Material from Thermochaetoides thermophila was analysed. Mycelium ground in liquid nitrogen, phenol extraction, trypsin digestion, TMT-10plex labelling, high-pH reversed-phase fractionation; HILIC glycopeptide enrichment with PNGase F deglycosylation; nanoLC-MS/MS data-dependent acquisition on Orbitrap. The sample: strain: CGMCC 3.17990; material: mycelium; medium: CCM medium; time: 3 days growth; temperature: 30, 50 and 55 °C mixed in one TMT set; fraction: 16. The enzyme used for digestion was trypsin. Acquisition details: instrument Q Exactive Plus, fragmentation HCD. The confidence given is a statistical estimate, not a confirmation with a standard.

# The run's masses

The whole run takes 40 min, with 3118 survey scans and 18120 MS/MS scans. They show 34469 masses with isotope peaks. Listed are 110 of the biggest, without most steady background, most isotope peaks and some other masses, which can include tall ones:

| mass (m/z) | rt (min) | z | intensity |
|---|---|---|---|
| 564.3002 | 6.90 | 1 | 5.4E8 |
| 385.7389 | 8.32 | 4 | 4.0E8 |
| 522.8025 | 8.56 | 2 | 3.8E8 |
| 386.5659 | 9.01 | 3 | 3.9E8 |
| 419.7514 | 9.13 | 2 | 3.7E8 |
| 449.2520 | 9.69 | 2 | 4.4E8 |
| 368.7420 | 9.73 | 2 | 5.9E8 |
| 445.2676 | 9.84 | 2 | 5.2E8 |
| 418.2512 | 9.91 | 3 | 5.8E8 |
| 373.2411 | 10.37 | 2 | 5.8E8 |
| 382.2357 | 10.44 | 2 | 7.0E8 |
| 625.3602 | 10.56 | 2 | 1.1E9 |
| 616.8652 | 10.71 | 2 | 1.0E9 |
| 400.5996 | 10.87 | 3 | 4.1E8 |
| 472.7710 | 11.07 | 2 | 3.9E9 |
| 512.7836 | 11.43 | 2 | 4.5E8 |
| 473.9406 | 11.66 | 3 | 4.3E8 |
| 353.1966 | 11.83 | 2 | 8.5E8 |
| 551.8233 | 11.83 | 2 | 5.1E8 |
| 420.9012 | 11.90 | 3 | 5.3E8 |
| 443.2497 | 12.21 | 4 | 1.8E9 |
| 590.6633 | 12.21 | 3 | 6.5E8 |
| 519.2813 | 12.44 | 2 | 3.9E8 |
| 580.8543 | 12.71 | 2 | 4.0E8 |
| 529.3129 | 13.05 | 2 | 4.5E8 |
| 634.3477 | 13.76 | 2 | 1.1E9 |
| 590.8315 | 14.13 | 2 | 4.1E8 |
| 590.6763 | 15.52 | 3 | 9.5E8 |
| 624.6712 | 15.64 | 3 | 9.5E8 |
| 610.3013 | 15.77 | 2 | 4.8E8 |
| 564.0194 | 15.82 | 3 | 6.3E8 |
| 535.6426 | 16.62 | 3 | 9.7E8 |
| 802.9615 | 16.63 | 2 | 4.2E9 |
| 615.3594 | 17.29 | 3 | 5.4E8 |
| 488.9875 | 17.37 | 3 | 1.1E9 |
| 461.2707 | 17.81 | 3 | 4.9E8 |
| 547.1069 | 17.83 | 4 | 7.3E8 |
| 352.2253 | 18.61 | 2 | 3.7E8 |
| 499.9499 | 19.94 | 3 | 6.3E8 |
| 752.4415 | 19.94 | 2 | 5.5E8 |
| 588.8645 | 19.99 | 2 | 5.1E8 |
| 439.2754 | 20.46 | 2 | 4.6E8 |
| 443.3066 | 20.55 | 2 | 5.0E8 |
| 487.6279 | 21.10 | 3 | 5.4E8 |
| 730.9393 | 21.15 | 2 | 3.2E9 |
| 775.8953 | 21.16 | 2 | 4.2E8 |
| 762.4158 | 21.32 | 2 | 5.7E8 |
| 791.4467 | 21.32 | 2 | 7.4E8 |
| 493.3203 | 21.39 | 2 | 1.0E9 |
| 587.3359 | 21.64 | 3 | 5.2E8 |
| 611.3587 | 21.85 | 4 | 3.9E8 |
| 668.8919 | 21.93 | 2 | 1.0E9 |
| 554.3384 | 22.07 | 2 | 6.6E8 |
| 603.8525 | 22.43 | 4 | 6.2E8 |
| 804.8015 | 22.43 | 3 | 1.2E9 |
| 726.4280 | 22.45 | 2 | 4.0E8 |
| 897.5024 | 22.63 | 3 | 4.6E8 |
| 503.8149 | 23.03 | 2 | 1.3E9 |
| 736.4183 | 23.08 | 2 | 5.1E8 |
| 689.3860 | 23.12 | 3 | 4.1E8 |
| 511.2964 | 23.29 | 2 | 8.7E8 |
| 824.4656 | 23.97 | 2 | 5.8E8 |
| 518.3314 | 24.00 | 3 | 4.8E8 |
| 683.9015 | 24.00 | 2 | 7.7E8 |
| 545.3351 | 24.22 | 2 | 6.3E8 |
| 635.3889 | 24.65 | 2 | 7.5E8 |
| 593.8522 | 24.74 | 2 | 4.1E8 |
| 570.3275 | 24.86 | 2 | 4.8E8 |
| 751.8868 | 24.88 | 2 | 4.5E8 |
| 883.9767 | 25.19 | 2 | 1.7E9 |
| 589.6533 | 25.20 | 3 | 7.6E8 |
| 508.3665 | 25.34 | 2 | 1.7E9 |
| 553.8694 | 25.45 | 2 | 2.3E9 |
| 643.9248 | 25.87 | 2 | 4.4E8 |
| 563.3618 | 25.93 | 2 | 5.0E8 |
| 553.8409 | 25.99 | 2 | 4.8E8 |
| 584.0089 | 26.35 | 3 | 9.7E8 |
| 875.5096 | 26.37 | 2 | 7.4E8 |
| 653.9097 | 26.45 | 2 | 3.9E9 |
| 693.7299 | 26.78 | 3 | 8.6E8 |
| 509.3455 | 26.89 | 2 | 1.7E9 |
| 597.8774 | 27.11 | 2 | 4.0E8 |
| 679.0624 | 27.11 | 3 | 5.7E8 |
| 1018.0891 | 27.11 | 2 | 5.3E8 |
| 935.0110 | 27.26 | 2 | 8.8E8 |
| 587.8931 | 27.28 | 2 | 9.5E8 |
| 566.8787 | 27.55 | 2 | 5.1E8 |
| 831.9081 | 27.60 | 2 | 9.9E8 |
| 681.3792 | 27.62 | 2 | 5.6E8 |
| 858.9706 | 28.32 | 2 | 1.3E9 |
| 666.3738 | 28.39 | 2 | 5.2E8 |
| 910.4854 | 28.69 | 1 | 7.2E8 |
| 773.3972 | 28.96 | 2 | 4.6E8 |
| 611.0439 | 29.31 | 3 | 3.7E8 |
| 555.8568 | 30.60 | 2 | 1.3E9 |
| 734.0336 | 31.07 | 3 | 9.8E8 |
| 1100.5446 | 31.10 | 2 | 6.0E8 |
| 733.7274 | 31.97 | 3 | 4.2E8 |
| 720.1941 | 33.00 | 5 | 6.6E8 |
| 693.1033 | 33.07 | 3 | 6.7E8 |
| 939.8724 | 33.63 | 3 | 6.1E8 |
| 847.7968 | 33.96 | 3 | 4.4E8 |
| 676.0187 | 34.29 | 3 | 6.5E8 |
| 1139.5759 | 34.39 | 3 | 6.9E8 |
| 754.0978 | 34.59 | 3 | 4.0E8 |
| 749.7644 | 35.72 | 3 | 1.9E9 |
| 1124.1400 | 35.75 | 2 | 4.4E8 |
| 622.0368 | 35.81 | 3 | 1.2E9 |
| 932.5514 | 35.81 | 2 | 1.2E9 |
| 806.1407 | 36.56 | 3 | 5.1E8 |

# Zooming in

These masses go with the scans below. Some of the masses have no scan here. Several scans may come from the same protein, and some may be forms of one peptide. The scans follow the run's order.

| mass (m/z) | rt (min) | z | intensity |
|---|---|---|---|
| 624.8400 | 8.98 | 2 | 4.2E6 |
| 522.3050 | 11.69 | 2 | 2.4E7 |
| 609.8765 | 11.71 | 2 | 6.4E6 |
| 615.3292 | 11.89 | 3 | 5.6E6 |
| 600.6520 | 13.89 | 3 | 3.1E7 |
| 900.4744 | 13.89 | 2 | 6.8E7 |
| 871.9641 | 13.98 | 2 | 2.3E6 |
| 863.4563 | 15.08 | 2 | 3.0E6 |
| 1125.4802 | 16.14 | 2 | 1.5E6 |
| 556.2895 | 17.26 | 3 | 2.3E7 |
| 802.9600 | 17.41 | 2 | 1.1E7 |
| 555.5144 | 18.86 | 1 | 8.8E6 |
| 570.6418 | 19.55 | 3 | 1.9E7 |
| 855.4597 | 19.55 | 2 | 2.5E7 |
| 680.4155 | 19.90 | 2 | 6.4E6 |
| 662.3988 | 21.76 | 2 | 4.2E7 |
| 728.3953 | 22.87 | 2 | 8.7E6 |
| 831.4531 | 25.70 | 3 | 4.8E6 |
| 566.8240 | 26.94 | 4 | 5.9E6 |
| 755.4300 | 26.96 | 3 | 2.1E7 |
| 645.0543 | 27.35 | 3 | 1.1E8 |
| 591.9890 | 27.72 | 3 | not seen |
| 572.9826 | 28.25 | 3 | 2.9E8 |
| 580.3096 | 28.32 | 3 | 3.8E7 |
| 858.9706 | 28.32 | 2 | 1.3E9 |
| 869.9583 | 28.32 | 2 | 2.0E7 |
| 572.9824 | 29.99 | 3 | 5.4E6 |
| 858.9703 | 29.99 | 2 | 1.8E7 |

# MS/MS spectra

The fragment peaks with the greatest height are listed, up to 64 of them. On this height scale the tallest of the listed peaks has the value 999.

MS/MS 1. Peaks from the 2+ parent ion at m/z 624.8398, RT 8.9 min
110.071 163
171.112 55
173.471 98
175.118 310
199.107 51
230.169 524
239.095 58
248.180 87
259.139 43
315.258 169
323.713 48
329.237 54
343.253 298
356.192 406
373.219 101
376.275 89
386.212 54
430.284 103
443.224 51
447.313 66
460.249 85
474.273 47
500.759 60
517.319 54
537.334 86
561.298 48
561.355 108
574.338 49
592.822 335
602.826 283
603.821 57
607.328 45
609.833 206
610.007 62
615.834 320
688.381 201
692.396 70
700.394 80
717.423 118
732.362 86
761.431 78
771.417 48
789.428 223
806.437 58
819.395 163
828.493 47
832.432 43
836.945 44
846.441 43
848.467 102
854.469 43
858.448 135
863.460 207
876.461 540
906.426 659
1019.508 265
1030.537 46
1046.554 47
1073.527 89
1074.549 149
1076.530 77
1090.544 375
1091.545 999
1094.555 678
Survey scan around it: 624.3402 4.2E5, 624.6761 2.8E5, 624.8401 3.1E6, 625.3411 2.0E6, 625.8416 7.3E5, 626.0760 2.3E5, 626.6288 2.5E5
Best hit: [TMT6plex]-LSSGNTSPTR [firm, 99%]
Peak annotations:
175.118 → y1
373.219 → y3
460.249 → y4
561.298 → y5
732.362 → y7
819.395 → y8
906.426 → y9
343.253 → b1
430.284 → b2
517.319 → b3
574.338 → b4
688.381 → b5
789.428 → b6
876.461 → b7
259.139 → y2-NH3
356.192 → y3-NH3
443.224 → y4-NH3
771.417 → b6-H2O
858.448 → b7-H2O
315.258 → a1
761.431 → a6
848.467 → a7
615.834 → parent-H2O^2+
171.112 → internal PT-CO
199.107 → internal PT
230.169 → intact tag

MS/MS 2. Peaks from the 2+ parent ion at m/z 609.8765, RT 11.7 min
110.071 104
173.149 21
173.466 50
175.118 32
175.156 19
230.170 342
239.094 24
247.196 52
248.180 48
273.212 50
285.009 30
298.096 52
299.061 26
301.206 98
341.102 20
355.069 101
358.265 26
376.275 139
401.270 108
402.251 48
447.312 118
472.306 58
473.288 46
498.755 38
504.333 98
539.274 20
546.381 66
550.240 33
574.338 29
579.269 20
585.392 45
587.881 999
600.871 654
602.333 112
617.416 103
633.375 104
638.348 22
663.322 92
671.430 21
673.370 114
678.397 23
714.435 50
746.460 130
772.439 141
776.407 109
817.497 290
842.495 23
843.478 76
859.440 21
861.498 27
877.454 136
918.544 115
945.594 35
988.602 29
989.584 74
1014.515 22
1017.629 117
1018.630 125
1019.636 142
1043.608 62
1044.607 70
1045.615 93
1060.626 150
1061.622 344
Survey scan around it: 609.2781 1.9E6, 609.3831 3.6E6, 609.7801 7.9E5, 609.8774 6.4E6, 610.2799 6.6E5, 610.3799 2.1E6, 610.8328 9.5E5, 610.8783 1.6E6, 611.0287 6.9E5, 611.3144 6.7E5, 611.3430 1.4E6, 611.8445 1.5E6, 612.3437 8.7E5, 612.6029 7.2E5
Best hit: [TMT6plex]-ATAEAVAK[TMT6plex] [firm, 99%]
Peak annotations:
376.275 → y1
447.312 → y2
546.381 → y3
617.416 → y4
746.460 → y5
817.497 → y6
918.544 → y7
301.206 → b1
402.251 → b2
473.288 → b3
602.333 → b4
673.370 → b5
772.439 → b6
843.478 → b7
358.265 → y1-H2O
273.212 → a1
574.338 → a4
600.871 → parent-H2O^2+
230.170 → intact tag

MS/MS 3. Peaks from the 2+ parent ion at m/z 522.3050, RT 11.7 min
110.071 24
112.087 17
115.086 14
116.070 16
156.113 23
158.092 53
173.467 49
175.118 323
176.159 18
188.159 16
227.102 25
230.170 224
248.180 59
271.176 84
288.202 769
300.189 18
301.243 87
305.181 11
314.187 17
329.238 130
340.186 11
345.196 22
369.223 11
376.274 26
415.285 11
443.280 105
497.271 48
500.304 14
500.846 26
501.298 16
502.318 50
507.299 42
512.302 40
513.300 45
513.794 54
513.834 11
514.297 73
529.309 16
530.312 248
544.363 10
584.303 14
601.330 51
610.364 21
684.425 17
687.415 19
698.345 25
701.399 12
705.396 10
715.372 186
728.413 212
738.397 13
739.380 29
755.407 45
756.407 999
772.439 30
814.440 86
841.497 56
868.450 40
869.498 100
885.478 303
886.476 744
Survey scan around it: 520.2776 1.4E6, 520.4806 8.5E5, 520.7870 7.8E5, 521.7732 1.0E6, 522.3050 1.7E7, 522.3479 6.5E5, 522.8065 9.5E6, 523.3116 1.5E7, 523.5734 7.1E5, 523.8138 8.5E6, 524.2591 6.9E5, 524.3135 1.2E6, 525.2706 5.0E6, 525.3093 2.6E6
Best hit: [TMT6plex]-VNSPEIR [good, 95%]
Peak annotations:
175.118 → y1
288.202 → y2
514.297 → y4
601.330 → y5
715.372 → y6
329.238 → b1
443.280 → b2
530.312 → b3
756.407 → b5
869.498 → b6
158.092 → y1-NH3
271.176 → y2-NH3
497.271 → y4-NH3
584.303 → y5-NH3
698.345 → y6-NH3
512.302 → b3-H2O
738.397 → b5-H2O
739.380 → b5-NH3
301.243 → a1
415.285 → a2
502.318 → a3
728.413 → a5
841.497 → a6
513.300 → parent-H2O^2+
513.794 → parent-NH3^2+
227.102 → internal PE
340.186 → internal PEI
112.087 → R-NH3 immonium
230.170 → intact tag

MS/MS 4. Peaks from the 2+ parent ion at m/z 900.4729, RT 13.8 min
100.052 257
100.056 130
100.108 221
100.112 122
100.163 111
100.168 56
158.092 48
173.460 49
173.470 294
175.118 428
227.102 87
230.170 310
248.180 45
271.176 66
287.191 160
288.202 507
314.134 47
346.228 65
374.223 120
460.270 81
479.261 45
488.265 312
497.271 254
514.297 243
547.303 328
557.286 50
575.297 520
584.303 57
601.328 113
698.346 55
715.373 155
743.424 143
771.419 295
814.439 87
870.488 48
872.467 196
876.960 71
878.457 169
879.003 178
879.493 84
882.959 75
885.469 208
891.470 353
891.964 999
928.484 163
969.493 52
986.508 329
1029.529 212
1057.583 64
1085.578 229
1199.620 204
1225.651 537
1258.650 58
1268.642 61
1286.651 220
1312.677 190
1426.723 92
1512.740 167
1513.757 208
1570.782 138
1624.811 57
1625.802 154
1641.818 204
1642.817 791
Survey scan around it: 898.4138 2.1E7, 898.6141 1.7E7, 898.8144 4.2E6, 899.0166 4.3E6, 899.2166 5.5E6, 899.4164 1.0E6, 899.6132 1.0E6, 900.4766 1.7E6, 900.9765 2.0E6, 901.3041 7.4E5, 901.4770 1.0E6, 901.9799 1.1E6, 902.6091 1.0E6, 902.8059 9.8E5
Relative to scan 3, the neutral mass is about 756.34 Da heavier. Recurring here: that scan's y1, y2, y4, y5 and y6. Moved by the same mass: scan 3's b1 to 1085.578 (b9 here), b2 to 1199.620 (b10 here), b3 to 1286.651 (b11 here), b5 to 1512.740 (b13 here).
Best hit: [TMT6plex]-GSNSPVTNVNSPEIR [firm, 99%]
Peak annotations:
175.118 → y1
288.202 → y2
514.297 → y4
601.328 → y5
715.373 → y6
814.439 → y7
928.484 → y8
1029.529 → y9
1225.651 → y11
1312.677 → y12
1426.723 → y13
1513.757 → y14
287.191 → b1
374.223 → b2
488.265 → b3
575.297 → b4
771.419 → b6
872.467 → b7
986.508 → b8
1085.578 → b9
1199.620 → b10
1286.651 → b11
1512.740 → b13
158.092 → y1-NH3
271.176 → y2-NH3
497.271 → y4-NH3
584.303 → y5-NH3
698.346 → y6-NH3
557.286 → b4-H2O
1268.642 → b11-H2O
346.228 → a2
460.270 → a3
547.303 → a4
743.424 → a6
1057.583 → a9
1258.650 → a11
891.470 → parent-H2O^2+
891.964 → parent-NH3^2+
227.102 → internal PE
314.134 → internal SPE
230.170 → intact tag

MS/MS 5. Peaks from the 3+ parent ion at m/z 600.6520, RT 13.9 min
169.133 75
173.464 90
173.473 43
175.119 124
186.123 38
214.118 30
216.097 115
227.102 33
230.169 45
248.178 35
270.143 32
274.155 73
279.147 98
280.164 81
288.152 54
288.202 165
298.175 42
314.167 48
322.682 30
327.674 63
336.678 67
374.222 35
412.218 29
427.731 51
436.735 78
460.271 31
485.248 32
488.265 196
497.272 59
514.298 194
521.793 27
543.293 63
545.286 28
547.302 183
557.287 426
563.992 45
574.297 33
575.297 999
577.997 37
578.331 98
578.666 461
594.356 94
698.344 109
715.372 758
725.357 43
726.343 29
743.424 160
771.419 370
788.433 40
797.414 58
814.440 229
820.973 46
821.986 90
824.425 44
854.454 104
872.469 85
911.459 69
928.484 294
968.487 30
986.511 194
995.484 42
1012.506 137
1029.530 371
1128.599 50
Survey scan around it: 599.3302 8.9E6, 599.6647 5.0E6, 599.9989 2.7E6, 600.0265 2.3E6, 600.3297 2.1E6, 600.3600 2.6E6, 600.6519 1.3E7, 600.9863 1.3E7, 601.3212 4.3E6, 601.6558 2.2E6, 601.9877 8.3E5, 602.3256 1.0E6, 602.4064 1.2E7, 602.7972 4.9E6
The same neutral mass as scan 4, at another charge and at about the same time. Recurring here: that scan's b8, y1, y2, y4, y6, y7, y8 and y9.
Best hit: [TMT6plex]-GSNSPVTNVNSPEIR [firm, 99%]
Peak annotations:
175.119 → y1
288.202 → y2
514.298 → y4
715.372 → y6
814.440 → y7
928.484 → y8
1029.530 → y9
1128.599 → y10
374.222 → b2
488.265 → b3
575.297 → b4
771.419 → b6
872.469 → b7
986.511 → b8
497.272 → y4-NH3
698.344 → y6-NH3
797.414 → y7-NH3
911.459 → y8-NH3
1012.506 → y9-NH3
557.287 → b4-H2O
854.454 → b7-H2O
460.271 → a3
547.302 → a4
743.424 → a6
186.123 → internal NV-CO
214.118 → internal NV
216.097 → internal TN
227.102 → internal PE
280.164 → internal PVT-H2O
298.175 → internal PVT
412.218 → internal PVTN
230.169 → intact tag

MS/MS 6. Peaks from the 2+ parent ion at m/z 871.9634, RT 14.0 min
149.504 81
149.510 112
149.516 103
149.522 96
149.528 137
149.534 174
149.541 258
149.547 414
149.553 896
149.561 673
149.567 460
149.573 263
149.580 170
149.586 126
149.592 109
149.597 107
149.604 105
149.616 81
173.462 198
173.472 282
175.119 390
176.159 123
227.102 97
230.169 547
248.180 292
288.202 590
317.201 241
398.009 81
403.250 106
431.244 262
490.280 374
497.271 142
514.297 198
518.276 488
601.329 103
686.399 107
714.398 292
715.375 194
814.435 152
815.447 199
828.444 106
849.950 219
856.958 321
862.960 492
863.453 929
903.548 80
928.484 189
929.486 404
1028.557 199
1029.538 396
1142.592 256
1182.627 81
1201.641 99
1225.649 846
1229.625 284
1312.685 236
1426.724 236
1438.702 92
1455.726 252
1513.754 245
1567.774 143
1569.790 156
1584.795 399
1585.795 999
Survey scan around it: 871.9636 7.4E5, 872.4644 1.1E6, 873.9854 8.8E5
Compared with scan 4, the neutral mass is about 57.02 Da lighter. Shared peaks include scan 4's y5, y6, y7, y8, y9, y11, y12 and y13. Shifted by that mass: scan 4's b2 to 317.201 (b1 here), b3 to 431.244 (b2 here), b4 to 518.276 (b3 here), b6 to 714.398 (b5 here), b7 to 815.447 (b6 here).
Best hit: [TMT6plex]-SNSPVTNVNSPEIR [firm, 99%]
Peak annotations:
175.119 → y1
288.202 → y2
514.297 → y4
601.329 → y5
715.375 → y6
814.435 → y7
928.484 → y8
1029.538 → y9
1225.649 → y11
1312.685 → y12
1426.724 → y13
317.201 → b1
431.244 → b2
518.276 → b3
714.398 → b5
815.447 → b6
929.486 → b7
1028.557 → b8
1142.592 → b9
1229.625 → b10
1455.726 → b12
497.271 → y4-NH3
1438.702 → b12-NH3
403.250 → a2
490.280 → a3
686.399 → a5
1201.641 → a10
862.960 → parent-H2O^2+
863.453 → parent-NH3^2+
227.102 → internal PE
230.169 → intact tag

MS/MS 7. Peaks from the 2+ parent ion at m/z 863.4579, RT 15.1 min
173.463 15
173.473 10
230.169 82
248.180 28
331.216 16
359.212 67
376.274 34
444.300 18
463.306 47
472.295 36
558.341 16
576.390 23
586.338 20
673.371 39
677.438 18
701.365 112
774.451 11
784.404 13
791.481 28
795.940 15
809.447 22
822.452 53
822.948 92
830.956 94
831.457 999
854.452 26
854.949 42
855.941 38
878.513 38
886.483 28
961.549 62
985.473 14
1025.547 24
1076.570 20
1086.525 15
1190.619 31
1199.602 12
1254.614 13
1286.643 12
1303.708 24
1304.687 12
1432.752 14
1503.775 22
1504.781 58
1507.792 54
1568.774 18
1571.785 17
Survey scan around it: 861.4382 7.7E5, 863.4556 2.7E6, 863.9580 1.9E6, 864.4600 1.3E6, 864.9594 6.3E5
Best hit: [TMT6plex]-EINDM[Oxidation]SNTLSK[TMT6plex] [firm, 99%]
Peak annotations:
376.274 → y1
463.306 → y2
576.390 → y3
677.438 → y4
791.481 → y5
878.513 → y6
1025.547 → y7
1254.614 → y9
359.212 → b1
472.295 → b2
586.338 → b3
701.365 → b4
774.451 → y5-NH3
961.549 → y7-CH4SO
1076.570 → y8-CH4SO
1190.619 → y9-CH4SO
1303.708 → y10-CH4SO
784.404 → b5-CH4SO
985.473 → b7-CH4SO
1086.525 → b8-CH4SO
1199.602 → b9-CH4SO
1286.643 → b10-CH4SO
331.216 → a1
444.300 → a2
558.341 → a3
673.371 → a4
831.457 → parent-CH4SO^2+
854.452 → parent-H2O^2+
854.949 → parent-NH3^2+
230.169 → intact tag

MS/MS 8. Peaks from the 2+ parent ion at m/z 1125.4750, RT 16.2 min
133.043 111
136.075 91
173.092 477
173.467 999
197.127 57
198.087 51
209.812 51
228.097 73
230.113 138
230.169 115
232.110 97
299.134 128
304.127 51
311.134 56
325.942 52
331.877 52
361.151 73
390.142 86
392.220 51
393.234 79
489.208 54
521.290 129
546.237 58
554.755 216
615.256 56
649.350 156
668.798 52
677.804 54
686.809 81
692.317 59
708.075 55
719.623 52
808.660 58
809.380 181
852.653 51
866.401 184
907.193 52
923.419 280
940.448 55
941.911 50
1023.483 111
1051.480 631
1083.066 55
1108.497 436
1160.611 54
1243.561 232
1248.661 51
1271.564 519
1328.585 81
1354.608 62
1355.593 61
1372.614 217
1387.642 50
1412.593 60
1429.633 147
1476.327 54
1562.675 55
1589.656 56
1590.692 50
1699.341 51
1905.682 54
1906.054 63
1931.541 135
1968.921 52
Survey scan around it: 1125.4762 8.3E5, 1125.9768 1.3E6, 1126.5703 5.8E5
Best hit: [TMT6plex]-YQQC[Carbamidomethyl]GGQGYTGC[Carbamidomethyl]TQC[Carbamidomethyl]VPG [firm, 99%]
Peak annotations:
173.092 → y2
393.234 → b1
521.290 → b2
649.350 → b3
809.380 → b4
866.401 → b5
923.419 → b6
1051.480 → b7
1108.497 → b8
1271.564 → b9
1372.614 → b10
1429.633 → b11
1589.656 → b12
1354.608 → b10-H2O
1355.593 → b10-NH3
1412.593 → b11-NH3
1023.483 → a7
1243.561 → a9
197.127 → internal VP
230.113 → internal TQ
390.142 → internal C[Carbamidomethyl]TQ
489.208 → internal TQC[Carbamidomethyl]V
133.043 → C(cam) immonium
136.075 → Y immonium
230.169 → intact tag

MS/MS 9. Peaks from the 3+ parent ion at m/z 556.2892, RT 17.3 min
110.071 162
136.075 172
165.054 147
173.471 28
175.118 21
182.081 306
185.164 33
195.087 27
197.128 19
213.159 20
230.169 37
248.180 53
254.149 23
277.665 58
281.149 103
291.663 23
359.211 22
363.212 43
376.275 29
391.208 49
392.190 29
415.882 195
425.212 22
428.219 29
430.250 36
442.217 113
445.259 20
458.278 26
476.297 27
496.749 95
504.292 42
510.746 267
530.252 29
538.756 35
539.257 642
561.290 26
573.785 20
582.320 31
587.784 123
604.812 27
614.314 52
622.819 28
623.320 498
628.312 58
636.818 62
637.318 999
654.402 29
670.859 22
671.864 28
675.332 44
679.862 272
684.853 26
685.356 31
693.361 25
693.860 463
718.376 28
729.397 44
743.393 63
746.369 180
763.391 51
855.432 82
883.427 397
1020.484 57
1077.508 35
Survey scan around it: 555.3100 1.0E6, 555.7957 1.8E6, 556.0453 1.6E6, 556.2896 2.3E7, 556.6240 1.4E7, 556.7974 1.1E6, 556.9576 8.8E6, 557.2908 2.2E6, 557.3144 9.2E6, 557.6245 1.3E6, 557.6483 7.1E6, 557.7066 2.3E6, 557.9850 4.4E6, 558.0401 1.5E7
Best hit: [TMT6plex]-EAMGGAHHGPVLVY [firm, 99%]
Peak annotations:
182.081 → y1
281.149 → y2
359.211 → b1
430.250 → b2
561.290 → b3
675.332 → b5
746.369 → b6
883.427 → b7
442.217 → b7^2+
1020.484 → b8
510.746 → b8^2+
1077.508 → b9
539.257 → b9^2+
587.784 → b10^2+
637.318 → b11^2+
693.860 → b12^2+
743.393 → b13^2+
530.252 → b9-H2O^2+
628.312 → b11-H2O^2+
684.853 → b12-H2O^2+
718.376 → a6
855.432 → a7
185.164 → internal VL-CO
195.087 → internal HG
197.128 → internal PV
213.159 → internal VL
254.149 → internal GPV
391.208 → internal HGPV
110.071 → H immonium
136.075 → Y immonium
230.169 → intact tag
685.356 → b12-H2O^2+ iso1

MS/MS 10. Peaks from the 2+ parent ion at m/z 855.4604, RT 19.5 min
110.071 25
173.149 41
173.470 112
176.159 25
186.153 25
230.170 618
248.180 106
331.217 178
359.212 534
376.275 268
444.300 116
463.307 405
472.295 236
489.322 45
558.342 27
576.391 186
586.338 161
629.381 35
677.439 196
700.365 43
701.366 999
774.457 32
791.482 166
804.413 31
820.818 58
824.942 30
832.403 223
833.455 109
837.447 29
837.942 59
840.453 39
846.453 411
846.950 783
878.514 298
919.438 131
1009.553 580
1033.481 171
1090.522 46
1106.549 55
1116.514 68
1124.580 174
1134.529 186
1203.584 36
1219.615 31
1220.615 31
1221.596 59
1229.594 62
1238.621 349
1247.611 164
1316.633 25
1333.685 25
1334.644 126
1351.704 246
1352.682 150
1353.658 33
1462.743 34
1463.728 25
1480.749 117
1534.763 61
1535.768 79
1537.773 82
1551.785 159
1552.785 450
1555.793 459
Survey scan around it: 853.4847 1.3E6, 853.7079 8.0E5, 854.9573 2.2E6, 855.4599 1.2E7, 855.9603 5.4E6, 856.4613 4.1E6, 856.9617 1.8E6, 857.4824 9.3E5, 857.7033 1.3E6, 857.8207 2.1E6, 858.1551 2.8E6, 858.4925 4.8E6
Relative to scan 7, the neutral mass is about 15.99 Da lighter. The peaks in common include scan 7's b3, b4, y1, y2, y3, y4, y5 and y6. Moved by the same mass: that scan's y7 to 1009.553, y9 to 1238.621.
Best hit: [TMT6plex]-EINDMSNTLSK[TMT6plex] [firm, 99%]
Peak annotations:
376.275 → y1
463.307 → y2
576.391 → y3
677.439 → y4
791.482 → y5
878.514 → y6
1009.553 → y7
1124.580 → y8
1238.621 → y9
1351.704 → y10
359.212 → b1
472.295 → b2
586.338 → b3
701.366 → b4
832.403 → b5
919.438 → b6
1033.481 → b7
1134.529 → b8
1247.611 → b9
1334.644 → b10
774.457 → y5-NH3
1220.615 → y9-H2O
1221.596 → y9-NH3
1333.685 → y10-H2O
1116.514 → b8-H2O
1229.594 → b9-H2O
1316.633 → b10-H2O
331.217 → a1
444.300 → a2
558.342 → a3
804.413 → a5
1219.615 → a9
846.453 → parent-H2O^2+
846.950 → parent-NH3^2+
230.170 → intact tag

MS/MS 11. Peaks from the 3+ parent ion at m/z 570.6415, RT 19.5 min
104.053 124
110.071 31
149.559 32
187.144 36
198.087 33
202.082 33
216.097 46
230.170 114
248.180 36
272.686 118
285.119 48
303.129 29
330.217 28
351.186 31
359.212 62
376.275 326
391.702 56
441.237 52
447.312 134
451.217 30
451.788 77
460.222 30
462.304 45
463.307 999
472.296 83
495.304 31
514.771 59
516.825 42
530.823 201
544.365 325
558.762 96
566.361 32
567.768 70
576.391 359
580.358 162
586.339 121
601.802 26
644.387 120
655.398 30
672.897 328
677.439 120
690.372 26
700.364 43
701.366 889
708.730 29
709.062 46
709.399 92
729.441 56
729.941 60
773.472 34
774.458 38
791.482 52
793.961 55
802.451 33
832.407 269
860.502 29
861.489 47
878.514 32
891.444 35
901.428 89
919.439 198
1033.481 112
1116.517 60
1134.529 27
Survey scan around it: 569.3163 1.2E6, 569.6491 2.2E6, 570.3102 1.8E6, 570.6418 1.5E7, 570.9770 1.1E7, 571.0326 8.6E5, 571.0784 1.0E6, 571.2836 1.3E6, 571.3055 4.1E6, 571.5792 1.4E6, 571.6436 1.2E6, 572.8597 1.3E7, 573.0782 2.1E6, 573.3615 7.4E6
The same neutral mass as scan 10, in a different charge state and at about the same time. Shared peaks include that scan's b7, b8, y1, y2, y3, y4, y5 and y6.
Best hit: [TMT6plex]-EINDMSNTLSK[TMT6plex] [firm, 99%]
Peak annotations:
376.275 → y1
463.307 → y2
576.391 → y3
677.439 → y4
791.482 → y5
878.514 → y6
359.212 → b1
472.296 → b2
586.339 → b3
701.366 → b4
832.407 → b5
919.439 → b6
1033.481 → b7
1134.529 → b8
330.217 → y4-H2O^2+
773.472 → y5-H2O
774.458 → y5-NH3
860.502 → y6-H2O
861.489 → y6-NH3
901.428 → b6-H2O
1116.517 → b8-H2O
891.444 → a6
198.087 → internal NT-H2O
202.082 → internal SN
216.097 → internal NT
285.119 → internal SNT-H2O
303.129 → internal SNT
104.053 → M immonium
230.170 → intact tag

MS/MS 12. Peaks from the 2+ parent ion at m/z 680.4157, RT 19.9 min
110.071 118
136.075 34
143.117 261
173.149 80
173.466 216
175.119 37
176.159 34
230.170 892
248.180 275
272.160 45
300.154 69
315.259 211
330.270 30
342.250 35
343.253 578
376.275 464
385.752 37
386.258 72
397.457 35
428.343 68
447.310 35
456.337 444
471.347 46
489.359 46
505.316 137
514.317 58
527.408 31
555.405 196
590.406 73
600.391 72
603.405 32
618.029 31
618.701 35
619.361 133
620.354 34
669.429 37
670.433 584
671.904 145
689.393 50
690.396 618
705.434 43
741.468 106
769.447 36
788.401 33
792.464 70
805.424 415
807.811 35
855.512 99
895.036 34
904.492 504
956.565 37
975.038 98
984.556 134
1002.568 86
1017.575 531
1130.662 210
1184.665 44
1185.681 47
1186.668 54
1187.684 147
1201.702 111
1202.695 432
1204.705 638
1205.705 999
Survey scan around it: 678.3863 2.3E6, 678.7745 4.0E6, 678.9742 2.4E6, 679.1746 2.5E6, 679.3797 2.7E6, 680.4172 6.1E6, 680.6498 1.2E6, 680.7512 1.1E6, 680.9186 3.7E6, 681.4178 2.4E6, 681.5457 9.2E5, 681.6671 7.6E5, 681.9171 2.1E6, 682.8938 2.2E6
Best hit: [TMT6plex]-LLVENGEK[TMT6plex] [tentative, 45%]; or [TMT6plex]-LLVEGNEK[TMT6plex] [speculative, 15%]; or something else [tentative, 40%]
Two adjacent residues could be the other way round.
Peak annotations for the leading candidate:
376.275 → y1
505.316 → y2
805.424 → y5
904.492 → y6
1017.575 → y7
343.253 → b1
456.337 → b2
555.405 → b3
855.512 → b6
984.556 → b7
788.401 → y5-NH3
315.259 → a1
428.343 → a2
527.408 → a3
956.565 → a7
671.904 → parent-NH3^2+
230.170 → intact tag

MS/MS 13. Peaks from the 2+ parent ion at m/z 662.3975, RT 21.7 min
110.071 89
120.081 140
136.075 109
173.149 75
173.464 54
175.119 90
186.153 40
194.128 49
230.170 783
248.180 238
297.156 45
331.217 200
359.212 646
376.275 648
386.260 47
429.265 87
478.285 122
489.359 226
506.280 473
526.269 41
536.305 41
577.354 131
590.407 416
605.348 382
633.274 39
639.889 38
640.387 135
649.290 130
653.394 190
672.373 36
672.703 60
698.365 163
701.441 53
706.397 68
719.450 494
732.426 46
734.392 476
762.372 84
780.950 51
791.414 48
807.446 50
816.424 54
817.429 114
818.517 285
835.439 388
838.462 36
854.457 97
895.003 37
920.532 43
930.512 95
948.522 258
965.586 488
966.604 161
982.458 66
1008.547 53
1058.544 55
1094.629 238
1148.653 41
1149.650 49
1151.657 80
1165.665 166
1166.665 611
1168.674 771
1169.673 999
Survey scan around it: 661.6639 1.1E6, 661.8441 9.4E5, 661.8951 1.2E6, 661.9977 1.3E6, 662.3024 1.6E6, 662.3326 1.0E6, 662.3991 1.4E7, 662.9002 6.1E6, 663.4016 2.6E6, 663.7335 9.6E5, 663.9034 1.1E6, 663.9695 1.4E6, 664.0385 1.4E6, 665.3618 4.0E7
Best hit: [TMT6plex]-EFVETIK[TMT6plex] [firm, 99%]
Peak annotations:
376.275 → y1
489.359 → y2
590.407 → y3
719.450 → y4
818.517 → y5
965.586 → y6
359.212 → b1
506.280 → b2
605.348 → b3
734.392 → b4
835.439 → b5
948.522 → b6
701.441 → y4-H2O
817.429 → b5-H2O
930.512 → b6-H2O
331.217 → a1
478.285 → a2
577.354 → a3
706.397 → a4
807.446 → a5
920.532 → a6
653.394 → parent-H2O^2+
120.081 → F immonium
230.170 → intact tag

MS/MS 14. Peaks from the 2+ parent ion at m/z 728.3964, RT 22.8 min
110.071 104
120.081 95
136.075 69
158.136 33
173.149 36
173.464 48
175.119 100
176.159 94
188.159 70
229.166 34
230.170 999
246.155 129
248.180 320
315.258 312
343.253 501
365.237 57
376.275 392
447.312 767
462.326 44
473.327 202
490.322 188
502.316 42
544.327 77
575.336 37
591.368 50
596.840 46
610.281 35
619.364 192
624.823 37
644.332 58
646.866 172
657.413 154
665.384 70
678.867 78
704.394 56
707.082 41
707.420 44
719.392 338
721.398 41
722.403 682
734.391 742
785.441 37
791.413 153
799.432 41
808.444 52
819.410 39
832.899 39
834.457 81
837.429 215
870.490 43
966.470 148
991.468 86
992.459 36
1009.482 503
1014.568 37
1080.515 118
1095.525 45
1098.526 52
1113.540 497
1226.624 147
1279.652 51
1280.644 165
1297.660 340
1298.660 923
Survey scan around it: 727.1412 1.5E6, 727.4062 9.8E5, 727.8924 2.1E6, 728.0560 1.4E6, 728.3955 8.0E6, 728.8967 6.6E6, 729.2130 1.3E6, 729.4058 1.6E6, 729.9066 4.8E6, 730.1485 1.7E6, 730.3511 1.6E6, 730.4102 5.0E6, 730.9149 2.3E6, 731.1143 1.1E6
Best hit: [TMT6plex]-IFEDGW[Dioxidation]AK[TMT6plex] [good, 90%]
Peak annotations:
376.275 → y1
447.312 → y2
665.384 → y3
722.403 → y4
837.429 → y5
966.470 → y6
1113.540 → y7
343.253 → b1
490.322 → b2
619.364 → b3
734.391 → b4
791.413 → b5
1009.482 → b6
1080.515 → b7
704.394 → y4-H2O
1095.525 → y7-H2O
991.468 → b6-H2O
315.258 → a1
462.326 → a2
591.368 → a3
719.392 → parent-H2O^2+
120.081 → F immonium
230.170 → intact tag

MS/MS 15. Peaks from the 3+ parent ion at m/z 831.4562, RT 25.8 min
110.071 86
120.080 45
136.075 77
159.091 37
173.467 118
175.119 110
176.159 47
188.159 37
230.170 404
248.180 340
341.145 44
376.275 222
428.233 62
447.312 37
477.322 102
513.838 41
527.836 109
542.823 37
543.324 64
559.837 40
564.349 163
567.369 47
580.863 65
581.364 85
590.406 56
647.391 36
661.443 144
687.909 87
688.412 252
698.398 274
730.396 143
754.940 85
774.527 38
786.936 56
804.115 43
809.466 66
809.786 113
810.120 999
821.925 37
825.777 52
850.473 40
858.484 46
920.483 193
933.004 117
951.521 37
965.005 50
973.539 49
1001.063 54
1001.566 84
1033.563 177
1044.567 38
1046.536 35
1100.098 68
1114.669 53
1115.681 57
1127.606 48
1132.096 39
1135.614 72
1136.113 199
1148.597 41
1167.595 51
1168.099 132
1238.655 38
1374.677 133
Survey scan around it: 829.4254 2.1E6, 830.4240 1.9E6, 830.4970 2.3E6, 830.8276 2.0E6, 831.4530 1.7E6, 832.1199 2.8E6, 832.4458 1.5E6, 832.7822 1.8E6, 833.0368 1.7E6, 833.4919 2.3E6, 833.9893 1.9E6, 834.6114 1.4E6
Best hit: unknown

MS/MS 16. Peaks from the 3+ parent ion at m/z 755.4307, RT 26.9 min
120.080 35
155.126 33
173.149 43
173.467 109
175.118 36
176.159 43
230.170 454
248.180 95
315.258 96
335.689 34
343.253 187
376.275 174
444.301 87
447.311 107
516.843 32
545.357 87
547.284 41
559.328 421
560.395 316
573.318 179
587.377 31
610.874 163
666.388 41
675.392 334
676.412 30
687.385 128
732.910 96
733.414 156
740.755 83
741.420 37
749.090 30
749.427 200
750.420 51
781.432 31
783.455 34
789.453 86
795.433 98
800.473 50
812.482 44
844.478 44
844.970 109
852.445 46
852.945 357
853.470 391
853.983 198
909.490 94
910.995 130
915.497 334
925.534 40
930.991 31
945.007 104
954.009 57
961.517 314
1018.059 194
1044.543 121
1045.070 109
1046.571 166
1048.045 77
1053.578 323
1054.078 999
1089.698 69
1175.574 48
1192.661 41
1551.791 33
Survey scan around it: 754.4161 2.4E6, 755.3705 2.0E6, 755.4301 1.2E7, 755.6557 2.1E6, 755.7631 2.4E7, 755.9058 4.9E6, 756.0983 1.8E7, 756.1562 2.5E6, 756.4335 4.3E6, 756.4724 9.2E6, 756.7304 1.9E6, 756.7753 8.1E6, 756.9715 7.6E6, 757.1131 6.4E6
Best hit: [TMT6plex]-LTDQLDEMGK[TMT6plex]DLAK[TMT6plex] [firm, 99%]
Peak annotations:
376.275 → y1
447.311 → y2
560.395 → y3
516.843 → y5^2+
1089.698 → y6
545.357 → y6^2+
610.874 → y7^2+
675.392 → y8^2+
732.910 → y9^2+
789.453 → y10^2+
910.995 → y12^2+
961.517 → y13^2+
343.253 → b1
444.301 → b2
559.328 → b3
687.385 → b4
800.473 → b5
915.497 → b6
1044.543 → b7
1175.574 → b8
795.433 → b10^2+
852.945 → b11^2+
909.490 → b12^2+
945.007 → b13^2+
666.388 → y8-H2O^2+
844.478 → y11-H2O^2+
844.970 → y11-NH3^2+
315.258 → a1
749.427 → parent-H2O^3+
230.170 → intact tag
733.414 → y9^2+ iso1

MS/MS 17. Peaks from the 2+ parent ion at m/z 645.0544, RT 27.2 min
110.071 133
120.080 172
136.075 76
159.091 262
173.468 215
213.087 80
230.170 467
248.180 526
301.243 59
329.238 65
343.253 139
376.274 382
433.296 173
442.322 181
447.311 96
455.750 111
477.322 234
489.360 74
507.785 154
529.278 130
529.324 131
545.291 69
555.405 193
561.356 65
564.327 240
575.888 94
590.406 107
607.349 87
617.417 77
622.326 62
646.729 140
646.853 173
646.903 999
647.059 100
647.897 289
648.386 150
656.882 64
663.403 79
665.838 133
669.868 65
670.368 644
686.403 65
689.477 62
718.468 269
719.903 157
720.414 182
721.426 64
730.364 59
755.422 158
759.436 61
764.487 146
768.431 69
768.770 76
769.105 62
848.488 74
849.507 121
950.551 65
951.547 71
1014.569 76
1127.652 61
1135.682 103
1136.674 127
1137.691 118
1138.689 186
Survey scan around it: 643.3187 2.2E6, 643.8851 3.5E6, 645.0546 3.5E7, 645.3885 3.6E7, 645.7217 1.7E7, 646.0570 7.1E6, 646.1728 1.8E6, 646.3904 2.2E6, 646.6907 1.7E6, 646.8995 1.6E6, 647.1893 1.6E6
Best hit: unassigned

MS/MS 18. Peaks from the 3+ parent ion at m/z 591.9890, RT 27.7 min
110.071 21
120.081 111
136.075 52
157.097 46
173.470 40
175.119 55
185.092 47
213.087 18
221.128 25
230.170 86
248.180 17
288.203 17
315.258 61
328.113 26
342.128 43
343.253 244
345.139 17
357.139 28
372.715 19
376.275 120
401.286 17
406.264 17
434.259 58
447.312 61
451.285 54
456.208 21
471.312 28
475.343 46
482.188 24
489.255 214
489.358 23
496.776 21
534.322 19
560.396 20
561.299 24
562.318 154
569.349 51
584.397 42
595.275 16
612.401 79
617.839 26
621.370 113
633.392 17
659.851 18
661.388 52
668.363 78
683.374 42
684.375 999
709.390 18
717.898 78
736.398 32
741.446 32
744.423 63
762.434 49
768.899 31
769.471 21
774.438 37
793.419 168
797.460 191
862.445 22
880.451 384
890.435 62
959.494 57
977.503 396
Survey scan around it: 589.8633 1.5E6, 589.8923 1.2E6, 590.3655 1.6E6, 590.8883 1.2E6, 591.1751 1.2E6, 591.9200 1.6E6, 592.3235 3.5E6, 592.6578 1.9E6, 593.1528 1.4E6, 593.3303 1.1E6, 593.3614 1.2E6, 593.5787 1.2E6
Best hit: [TMT6plex]-IPEDIPSGD[Carbamidomethyl]YLLR [speculative, 35%]; or something else [fair, 65%]
Peak annotations:
175.119 → y1
288.203 → y2
401.286 → y3
736.398 → y5
793.419 → y6
880.451 → y7
977.503 → y8
489.255 → y8^2+
343.253 → b1
569.349 → b3
684.375 → b4
797.460 → b5
862.445 → y7-H2O
959.494 → y8-H2O
315.258 → a1
157.097 → internal PS-CO
185.092 → internal PS
342.128 → internal PED
136.075 → Y immonium
230.170 → intact tag

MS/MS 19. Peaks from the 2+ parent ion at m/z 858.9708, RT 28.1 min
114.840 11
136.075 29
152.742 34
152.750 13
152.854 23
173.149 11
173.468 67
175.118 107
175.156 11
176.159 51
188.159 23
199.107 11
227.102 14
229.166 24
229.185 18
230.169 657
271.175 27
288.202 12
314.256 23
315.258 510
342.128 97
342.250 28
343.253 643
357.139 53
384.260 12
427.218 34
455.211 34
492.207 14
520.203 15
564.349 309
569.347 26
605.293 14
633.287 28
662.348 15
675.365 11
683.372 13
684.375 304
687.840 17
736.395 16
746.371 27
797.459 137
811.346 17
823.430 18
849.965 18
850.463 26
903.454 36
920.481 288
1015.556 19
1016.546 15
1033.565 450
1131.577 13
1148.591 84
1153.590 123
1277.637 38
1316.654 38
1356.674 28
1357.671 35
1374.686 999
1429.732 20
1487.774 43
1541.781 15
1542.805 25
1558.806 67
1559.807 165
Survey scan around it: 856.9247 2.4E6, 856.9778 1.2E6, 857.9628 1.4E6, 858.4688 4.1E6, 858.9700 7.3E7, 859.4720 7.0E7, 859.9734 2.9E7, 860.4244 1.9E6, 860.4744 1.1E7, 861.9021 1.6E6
Best hit: [TMT6plex]-IPEDIPSGDYLLR [firm, 99%]
Peak annotations:
175.118 → y1
288.202 → y2
564.349 → y4
736.395 → y6
823.430 → y7
920.481 → y8
1033.565 → y9
1148.591 → y10
1277.637 → y11
1374.686 → y12
687.840 → y12^2+
343.253 → b1
569.347 → b3
684.375 → b4
797.459 → b5
1153.590 → b9
1316.654 → b10
1429.732 → b11
271.175 → y2-NH3
384.260 → y3-NH3
662.348 → y5-NH3
903.454 → y8-NH3
1015.556 → y9-H2O
1016.546 → y9-NH3
1356.674 → y12-H2O
1357.671 → y12-NH3
315.258 → a1
849.965 → parent-H2O^2+
850.463 → parent-NH3^2+
199.107 → internal PE-CO
227.102 → internal PE
342.128 → internal PED
357.139 → internal PSGD
455.211 → internal PEDI
520.203 → internal PSGDY
633.287 → internal PSGDYL
136.075 → Y immonium
230.169 → intact tag

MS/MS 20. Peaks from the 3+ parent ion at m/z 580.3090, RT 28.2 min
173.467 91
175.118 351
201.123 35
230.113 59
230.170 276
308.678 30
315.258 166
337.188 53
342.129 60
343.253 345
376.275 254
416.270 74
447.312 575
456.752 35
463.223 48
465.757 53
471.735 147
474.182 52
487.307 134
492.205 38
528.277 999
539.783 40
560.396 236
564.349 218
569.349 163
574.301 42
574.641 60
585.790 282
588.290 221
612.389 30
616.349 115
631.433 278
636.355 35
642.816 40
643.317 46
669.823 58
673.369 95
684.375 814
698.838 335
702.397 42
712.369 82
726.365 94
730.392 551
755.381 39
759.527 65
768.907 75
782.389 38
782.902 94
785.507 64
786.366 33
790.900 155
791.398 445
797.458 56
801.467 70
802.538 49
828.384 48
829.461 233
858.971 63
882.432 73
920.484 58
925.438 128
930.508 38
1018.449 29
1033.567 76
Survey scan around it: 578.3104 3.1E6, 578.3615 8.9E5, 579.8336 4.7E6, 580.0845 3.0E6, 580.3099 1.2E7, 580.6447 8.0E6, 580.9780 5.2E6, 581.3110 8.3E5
Relative to scan 19, the neutral mass is about 21.98 Da heavier. The peaks in common include that scan's b1, b3, b4, b5, y1 and y4. Moved by the same mass, divided by the ion's charge: scan 19's y12^2+ to 698.838.
Best hit: [TMT6plex]-IPEDIPSGDYLLR with a sodium ion in place of a proton (+21.982 Da) (unlocalised) [good, 90%]
Peak annotations:
175.118 → y1
564.349 → y4
471.735 → y8^2+
528.277 → y9^2+
585.790 → y10^2+
698.838 → y12^2+
343.253 → b1
569.349 → b3
684.375 → b4
797.458 → b5
828.384 → y7-NH3
925.438 → y8-NH3
463.223 → y8-NH3^2+
315.258 → a1
574.301 → parent-H2O^3+
342.129 → internal PED
230.170 → intact tag

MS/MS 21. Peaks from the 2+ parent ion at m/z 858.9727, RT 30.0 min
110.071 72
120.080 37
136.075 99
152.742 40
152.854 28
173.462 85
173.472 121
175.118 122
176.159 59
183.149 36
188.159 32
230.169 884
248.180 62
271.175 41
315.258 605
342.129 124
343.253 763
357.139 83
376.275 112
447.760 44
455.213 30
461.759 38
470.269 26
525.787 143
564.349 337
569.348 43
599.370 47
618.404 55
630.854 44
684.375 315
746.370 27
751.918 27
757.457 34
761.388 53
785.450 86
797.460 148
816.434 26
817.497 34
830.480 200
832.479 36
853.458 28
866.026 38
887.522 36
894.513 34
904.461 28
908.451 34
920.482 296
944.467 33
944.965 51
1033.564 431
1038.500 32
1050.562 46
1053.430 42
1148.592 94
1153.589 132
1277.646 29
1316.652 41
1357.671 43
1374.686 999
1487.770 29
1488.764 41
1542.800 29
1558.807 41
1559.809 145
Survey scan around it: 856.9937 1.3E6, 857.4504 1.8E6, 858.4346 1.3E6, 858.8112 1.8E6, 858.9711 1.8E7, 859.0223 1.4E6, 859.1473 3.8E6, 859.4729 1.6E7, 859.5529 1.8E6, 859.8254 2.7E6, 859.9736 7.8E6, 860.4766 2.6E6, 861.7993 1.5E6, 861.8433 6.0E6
Same precursor as scan 19, but 2 min later. Shared peaks include that scan's b9, b10, y1, y4, y8, y9, y10 and y12.
Best hit: [TMT6plex]-IPEDIPSGDYLLR [firm, 99%]
Peak annotations:
175.118 → y1
564.349 → y4
920.482 → y8
1033.564 → y9
1148.592 → y10
1374.686 → y12
343.253 → b1
569.348 → b3
684.375 → b4
797.460 → b5
894.513 → b6
1153.589 → b9
1316.652 → b10
271.175 → y2-NH3
1357.671 → y12-NH3
315.258 → a1
342.129 → internal PED
357.139 → internal PSGD
455.213 → internal PEDI
136.075 → Y immonium
230.169 → intact tag

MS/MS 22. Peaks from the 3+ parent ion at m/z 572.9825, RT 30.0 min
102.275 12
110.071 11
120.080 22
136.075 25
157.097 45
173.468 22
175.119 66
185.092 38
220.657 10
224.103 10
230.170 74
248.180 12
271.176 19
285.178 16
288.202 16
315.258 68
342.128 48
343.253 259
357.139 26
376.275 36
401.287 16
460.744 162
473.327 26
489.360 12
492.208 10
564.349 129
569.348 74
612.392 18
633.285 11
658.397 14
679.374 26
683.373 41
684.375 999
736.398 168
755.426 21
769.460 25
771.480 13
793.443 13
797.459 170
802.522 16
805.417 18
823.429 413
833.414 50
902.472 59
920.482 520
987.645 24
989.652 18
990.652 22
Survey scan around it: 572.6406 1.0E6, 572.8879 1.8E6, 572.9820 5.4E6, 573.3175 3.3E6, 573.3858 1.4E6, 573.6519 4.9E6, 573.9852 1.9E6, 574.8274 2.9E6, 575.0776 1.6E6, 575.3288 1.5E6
Same neutral mass as scan 19, in a different charge state, but 2 min later. Recurring here: that scan's b4, b5, y1, y2, y4, y6, y7 and y8.
Best hit: [TMT6plex]-IPEDIPSGDYLLR [firm, 99%]
Peak annotations:
175.119 → y1
288.202 → y2
401.287 → y3
564.349 → y4
679.374 → y5
736.398 → y6
823.429 → y7
920.482 → y8
460.744 → y8^2+
343.253 → b1
569.348 → b3
684.375 → b4
797.459 → b5
271.176 → y2-NH3
805.417 → y7-H2O
902.472 → y8-H2O
315.258 → a1
769.460 → a5
157.097 → internal PS-CO
185.092 → internal PS
342.128 → internal PED
357.139 → internal PSGD
633.285 → internal PSGDYL
136.075 → Y immonium
230.170 → intact tag

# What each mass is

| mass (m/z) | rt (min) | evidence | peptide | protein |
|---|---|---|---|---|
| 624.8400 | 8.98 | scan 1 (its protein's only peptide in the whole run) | [TMT6plex]-LSSGNTSPTR | Pyridoxamine 5'-phosphate oxidase-like protein (G0RYZ8) (rests on one peptide) |
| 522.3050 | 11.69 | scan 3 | [TMT6plex]-VNSPEIR | lytic cellulose monooxygenase (C4-dehydrogenating) (G0S408) |
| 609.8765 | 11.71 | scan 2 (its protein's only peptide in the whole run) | [TMT6plex]-ATAEAVAK[TMT6plex] | Peptidase S54 rhomboid domain-containing protein (G0SEY6) (rests on one peptide) |
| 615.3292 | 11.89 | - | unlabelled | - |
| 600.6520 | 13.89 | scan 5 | [TMT6plex]-GSNSPVTNVNSPEIR | lytic cellulose monooxygenase (C4-dehydrogenating) (G0S408) |
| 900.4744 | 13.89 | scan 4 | [TMT6plex]-GSNSPVTNVNSPEIR | lytic cellulose monooxygenase (C4-dehydrogenating) (G0S408) |
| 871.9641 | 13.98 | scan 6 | [TMT6plex]-SNSPVTNVNSPEIR | lytic cellulose monooxygenase (C4-dehydrogenating) (G0S408) |
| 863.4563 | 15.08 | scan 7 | [TMT6plex]-EINDM[Oxidation]SNTLSK[TMT6plex] | NSP1 |
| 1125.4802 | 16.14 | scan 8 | [TMT6plex]-YQQC[Carbamidomethyl]GGQGYTGC[Carbamidomethyl]TQC[Carbamidomethyl]VPG | lytic cellulose monooxygenase (C4-dehydrogenating) (G0S408) |
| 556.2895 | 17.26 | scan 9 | [TMT6plex]-EAMGGAHHGPVLVY | lytic cellulose monooxygenase (C4-dehydrogenating) (G0S408) |
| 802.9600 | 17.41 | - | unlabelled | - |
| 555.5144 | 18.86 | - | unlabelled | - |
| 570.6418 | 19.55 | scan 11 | [TMT6plex]-EINDMSNTLSK[TMT6plex] | NSP1 |
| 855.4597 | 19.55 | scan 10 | [TMT6plex]-EINDMSNTLSK[TMT6plex] | NSP1 |
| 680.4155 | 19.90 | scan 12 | [TMT6plex]-LLVENGEK[TMT6plex] (only a guess) | NSP1, if the peptide is right |
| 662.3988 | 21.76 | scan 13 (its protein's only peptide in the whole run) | [TMT6plex]-EFVETIK[TMT6plex] | Mannose-6-phosphate isomerase (G0SA00) (rests on one peptide) |
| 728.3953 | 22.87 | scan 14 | [TMT6plex]-IFEDGW[Dioxidation]AK[TMT6plex] | lytic cellulose monooxygenase (C4-dehydrogenating) (G0S408) |
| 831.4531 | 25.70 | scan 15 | unlabelled | - |
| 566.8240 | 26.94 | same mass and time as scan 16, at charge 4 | [TMT6plex]-LTDQLDEMGK[TMT6plex]DLAK[TMT6plex] | NSP1 |
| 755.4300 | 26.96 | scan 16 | [TMT6plex]-LTDQLDEMGK[TMT6plex]DLAK[TMT6plex] | NSP1 |
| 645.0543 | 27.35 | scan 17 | unlabelled | - |
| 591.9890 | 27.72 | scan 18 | [TMT6plex]-IPEDIPSGD[Carbamidomethyl]YLLR (only a guess) | lytic cellulose monooxygenase (C4-dehydrogenating) (G0S408), if the peptide is right |
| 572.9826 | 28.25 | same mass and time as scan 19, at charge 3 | [TMT6plex]-IPEDIPSGDYLLR | lytic cellulose monooxygenase (C4-dehydrogenating) (G0S408) |
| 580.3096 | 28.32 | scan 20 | [TMT6plex]-IPEDIPSGDYLLR with a sodium ion in place of a proton (+21.982 Da) (unlocalised) | lytic cellulose monooxygenase (C4-dehydrogenating) (G0S408) |
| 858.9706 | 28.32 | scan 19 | [TMT6plex]-IPEDIPSGDYLLR | lytic cellulose monooxygenase (C4-dehydrogenating) (G0S408) |
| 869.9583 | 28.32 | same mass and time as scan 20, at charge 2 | [TMT6plex]-IPEDIPSGDYLLR with a sodium ion in place of a proton (+21.982 Da) (unlocalised) | lytic cellulose monooxygenase (C4-dehydrogenating) (G0S408) |
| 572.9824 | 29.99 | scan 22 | [TMT6plex]-IPEDIPSGDYLLR | lytic cellulose monooxygenase (C4-dehydrogenating) (G0S408) |
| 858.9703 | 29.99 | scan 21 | [TMT6plex]-IPEDIPSGDYLLR | lytic cellulose monooxygenase (C4-dehydrogenating) (G0S408) |

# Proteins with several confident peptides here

- Scans 3, 4, 5, 6, 8, 9, 14, 19, 20, 21 and 22: 7 peptides of lytic cellulose monooxygenase (C4-dehydrogenating) (CTHT_0022130, G0S408, Chaetomium thermophilum). These scans cover residues 42-56, 92-105, 124-131, 159-171 and 290-307 of its 322 residues. Scan 18 may belong here too.
- Scans 7, 10, 11 and 16: 2 peptides of Nucleoporin NSP1 (NSP1, G0SBQ3, Chaetomium thermophilum). These scans cover residues 581-594 and 598-608 of its 678 residues. Scan 12 may belong here too.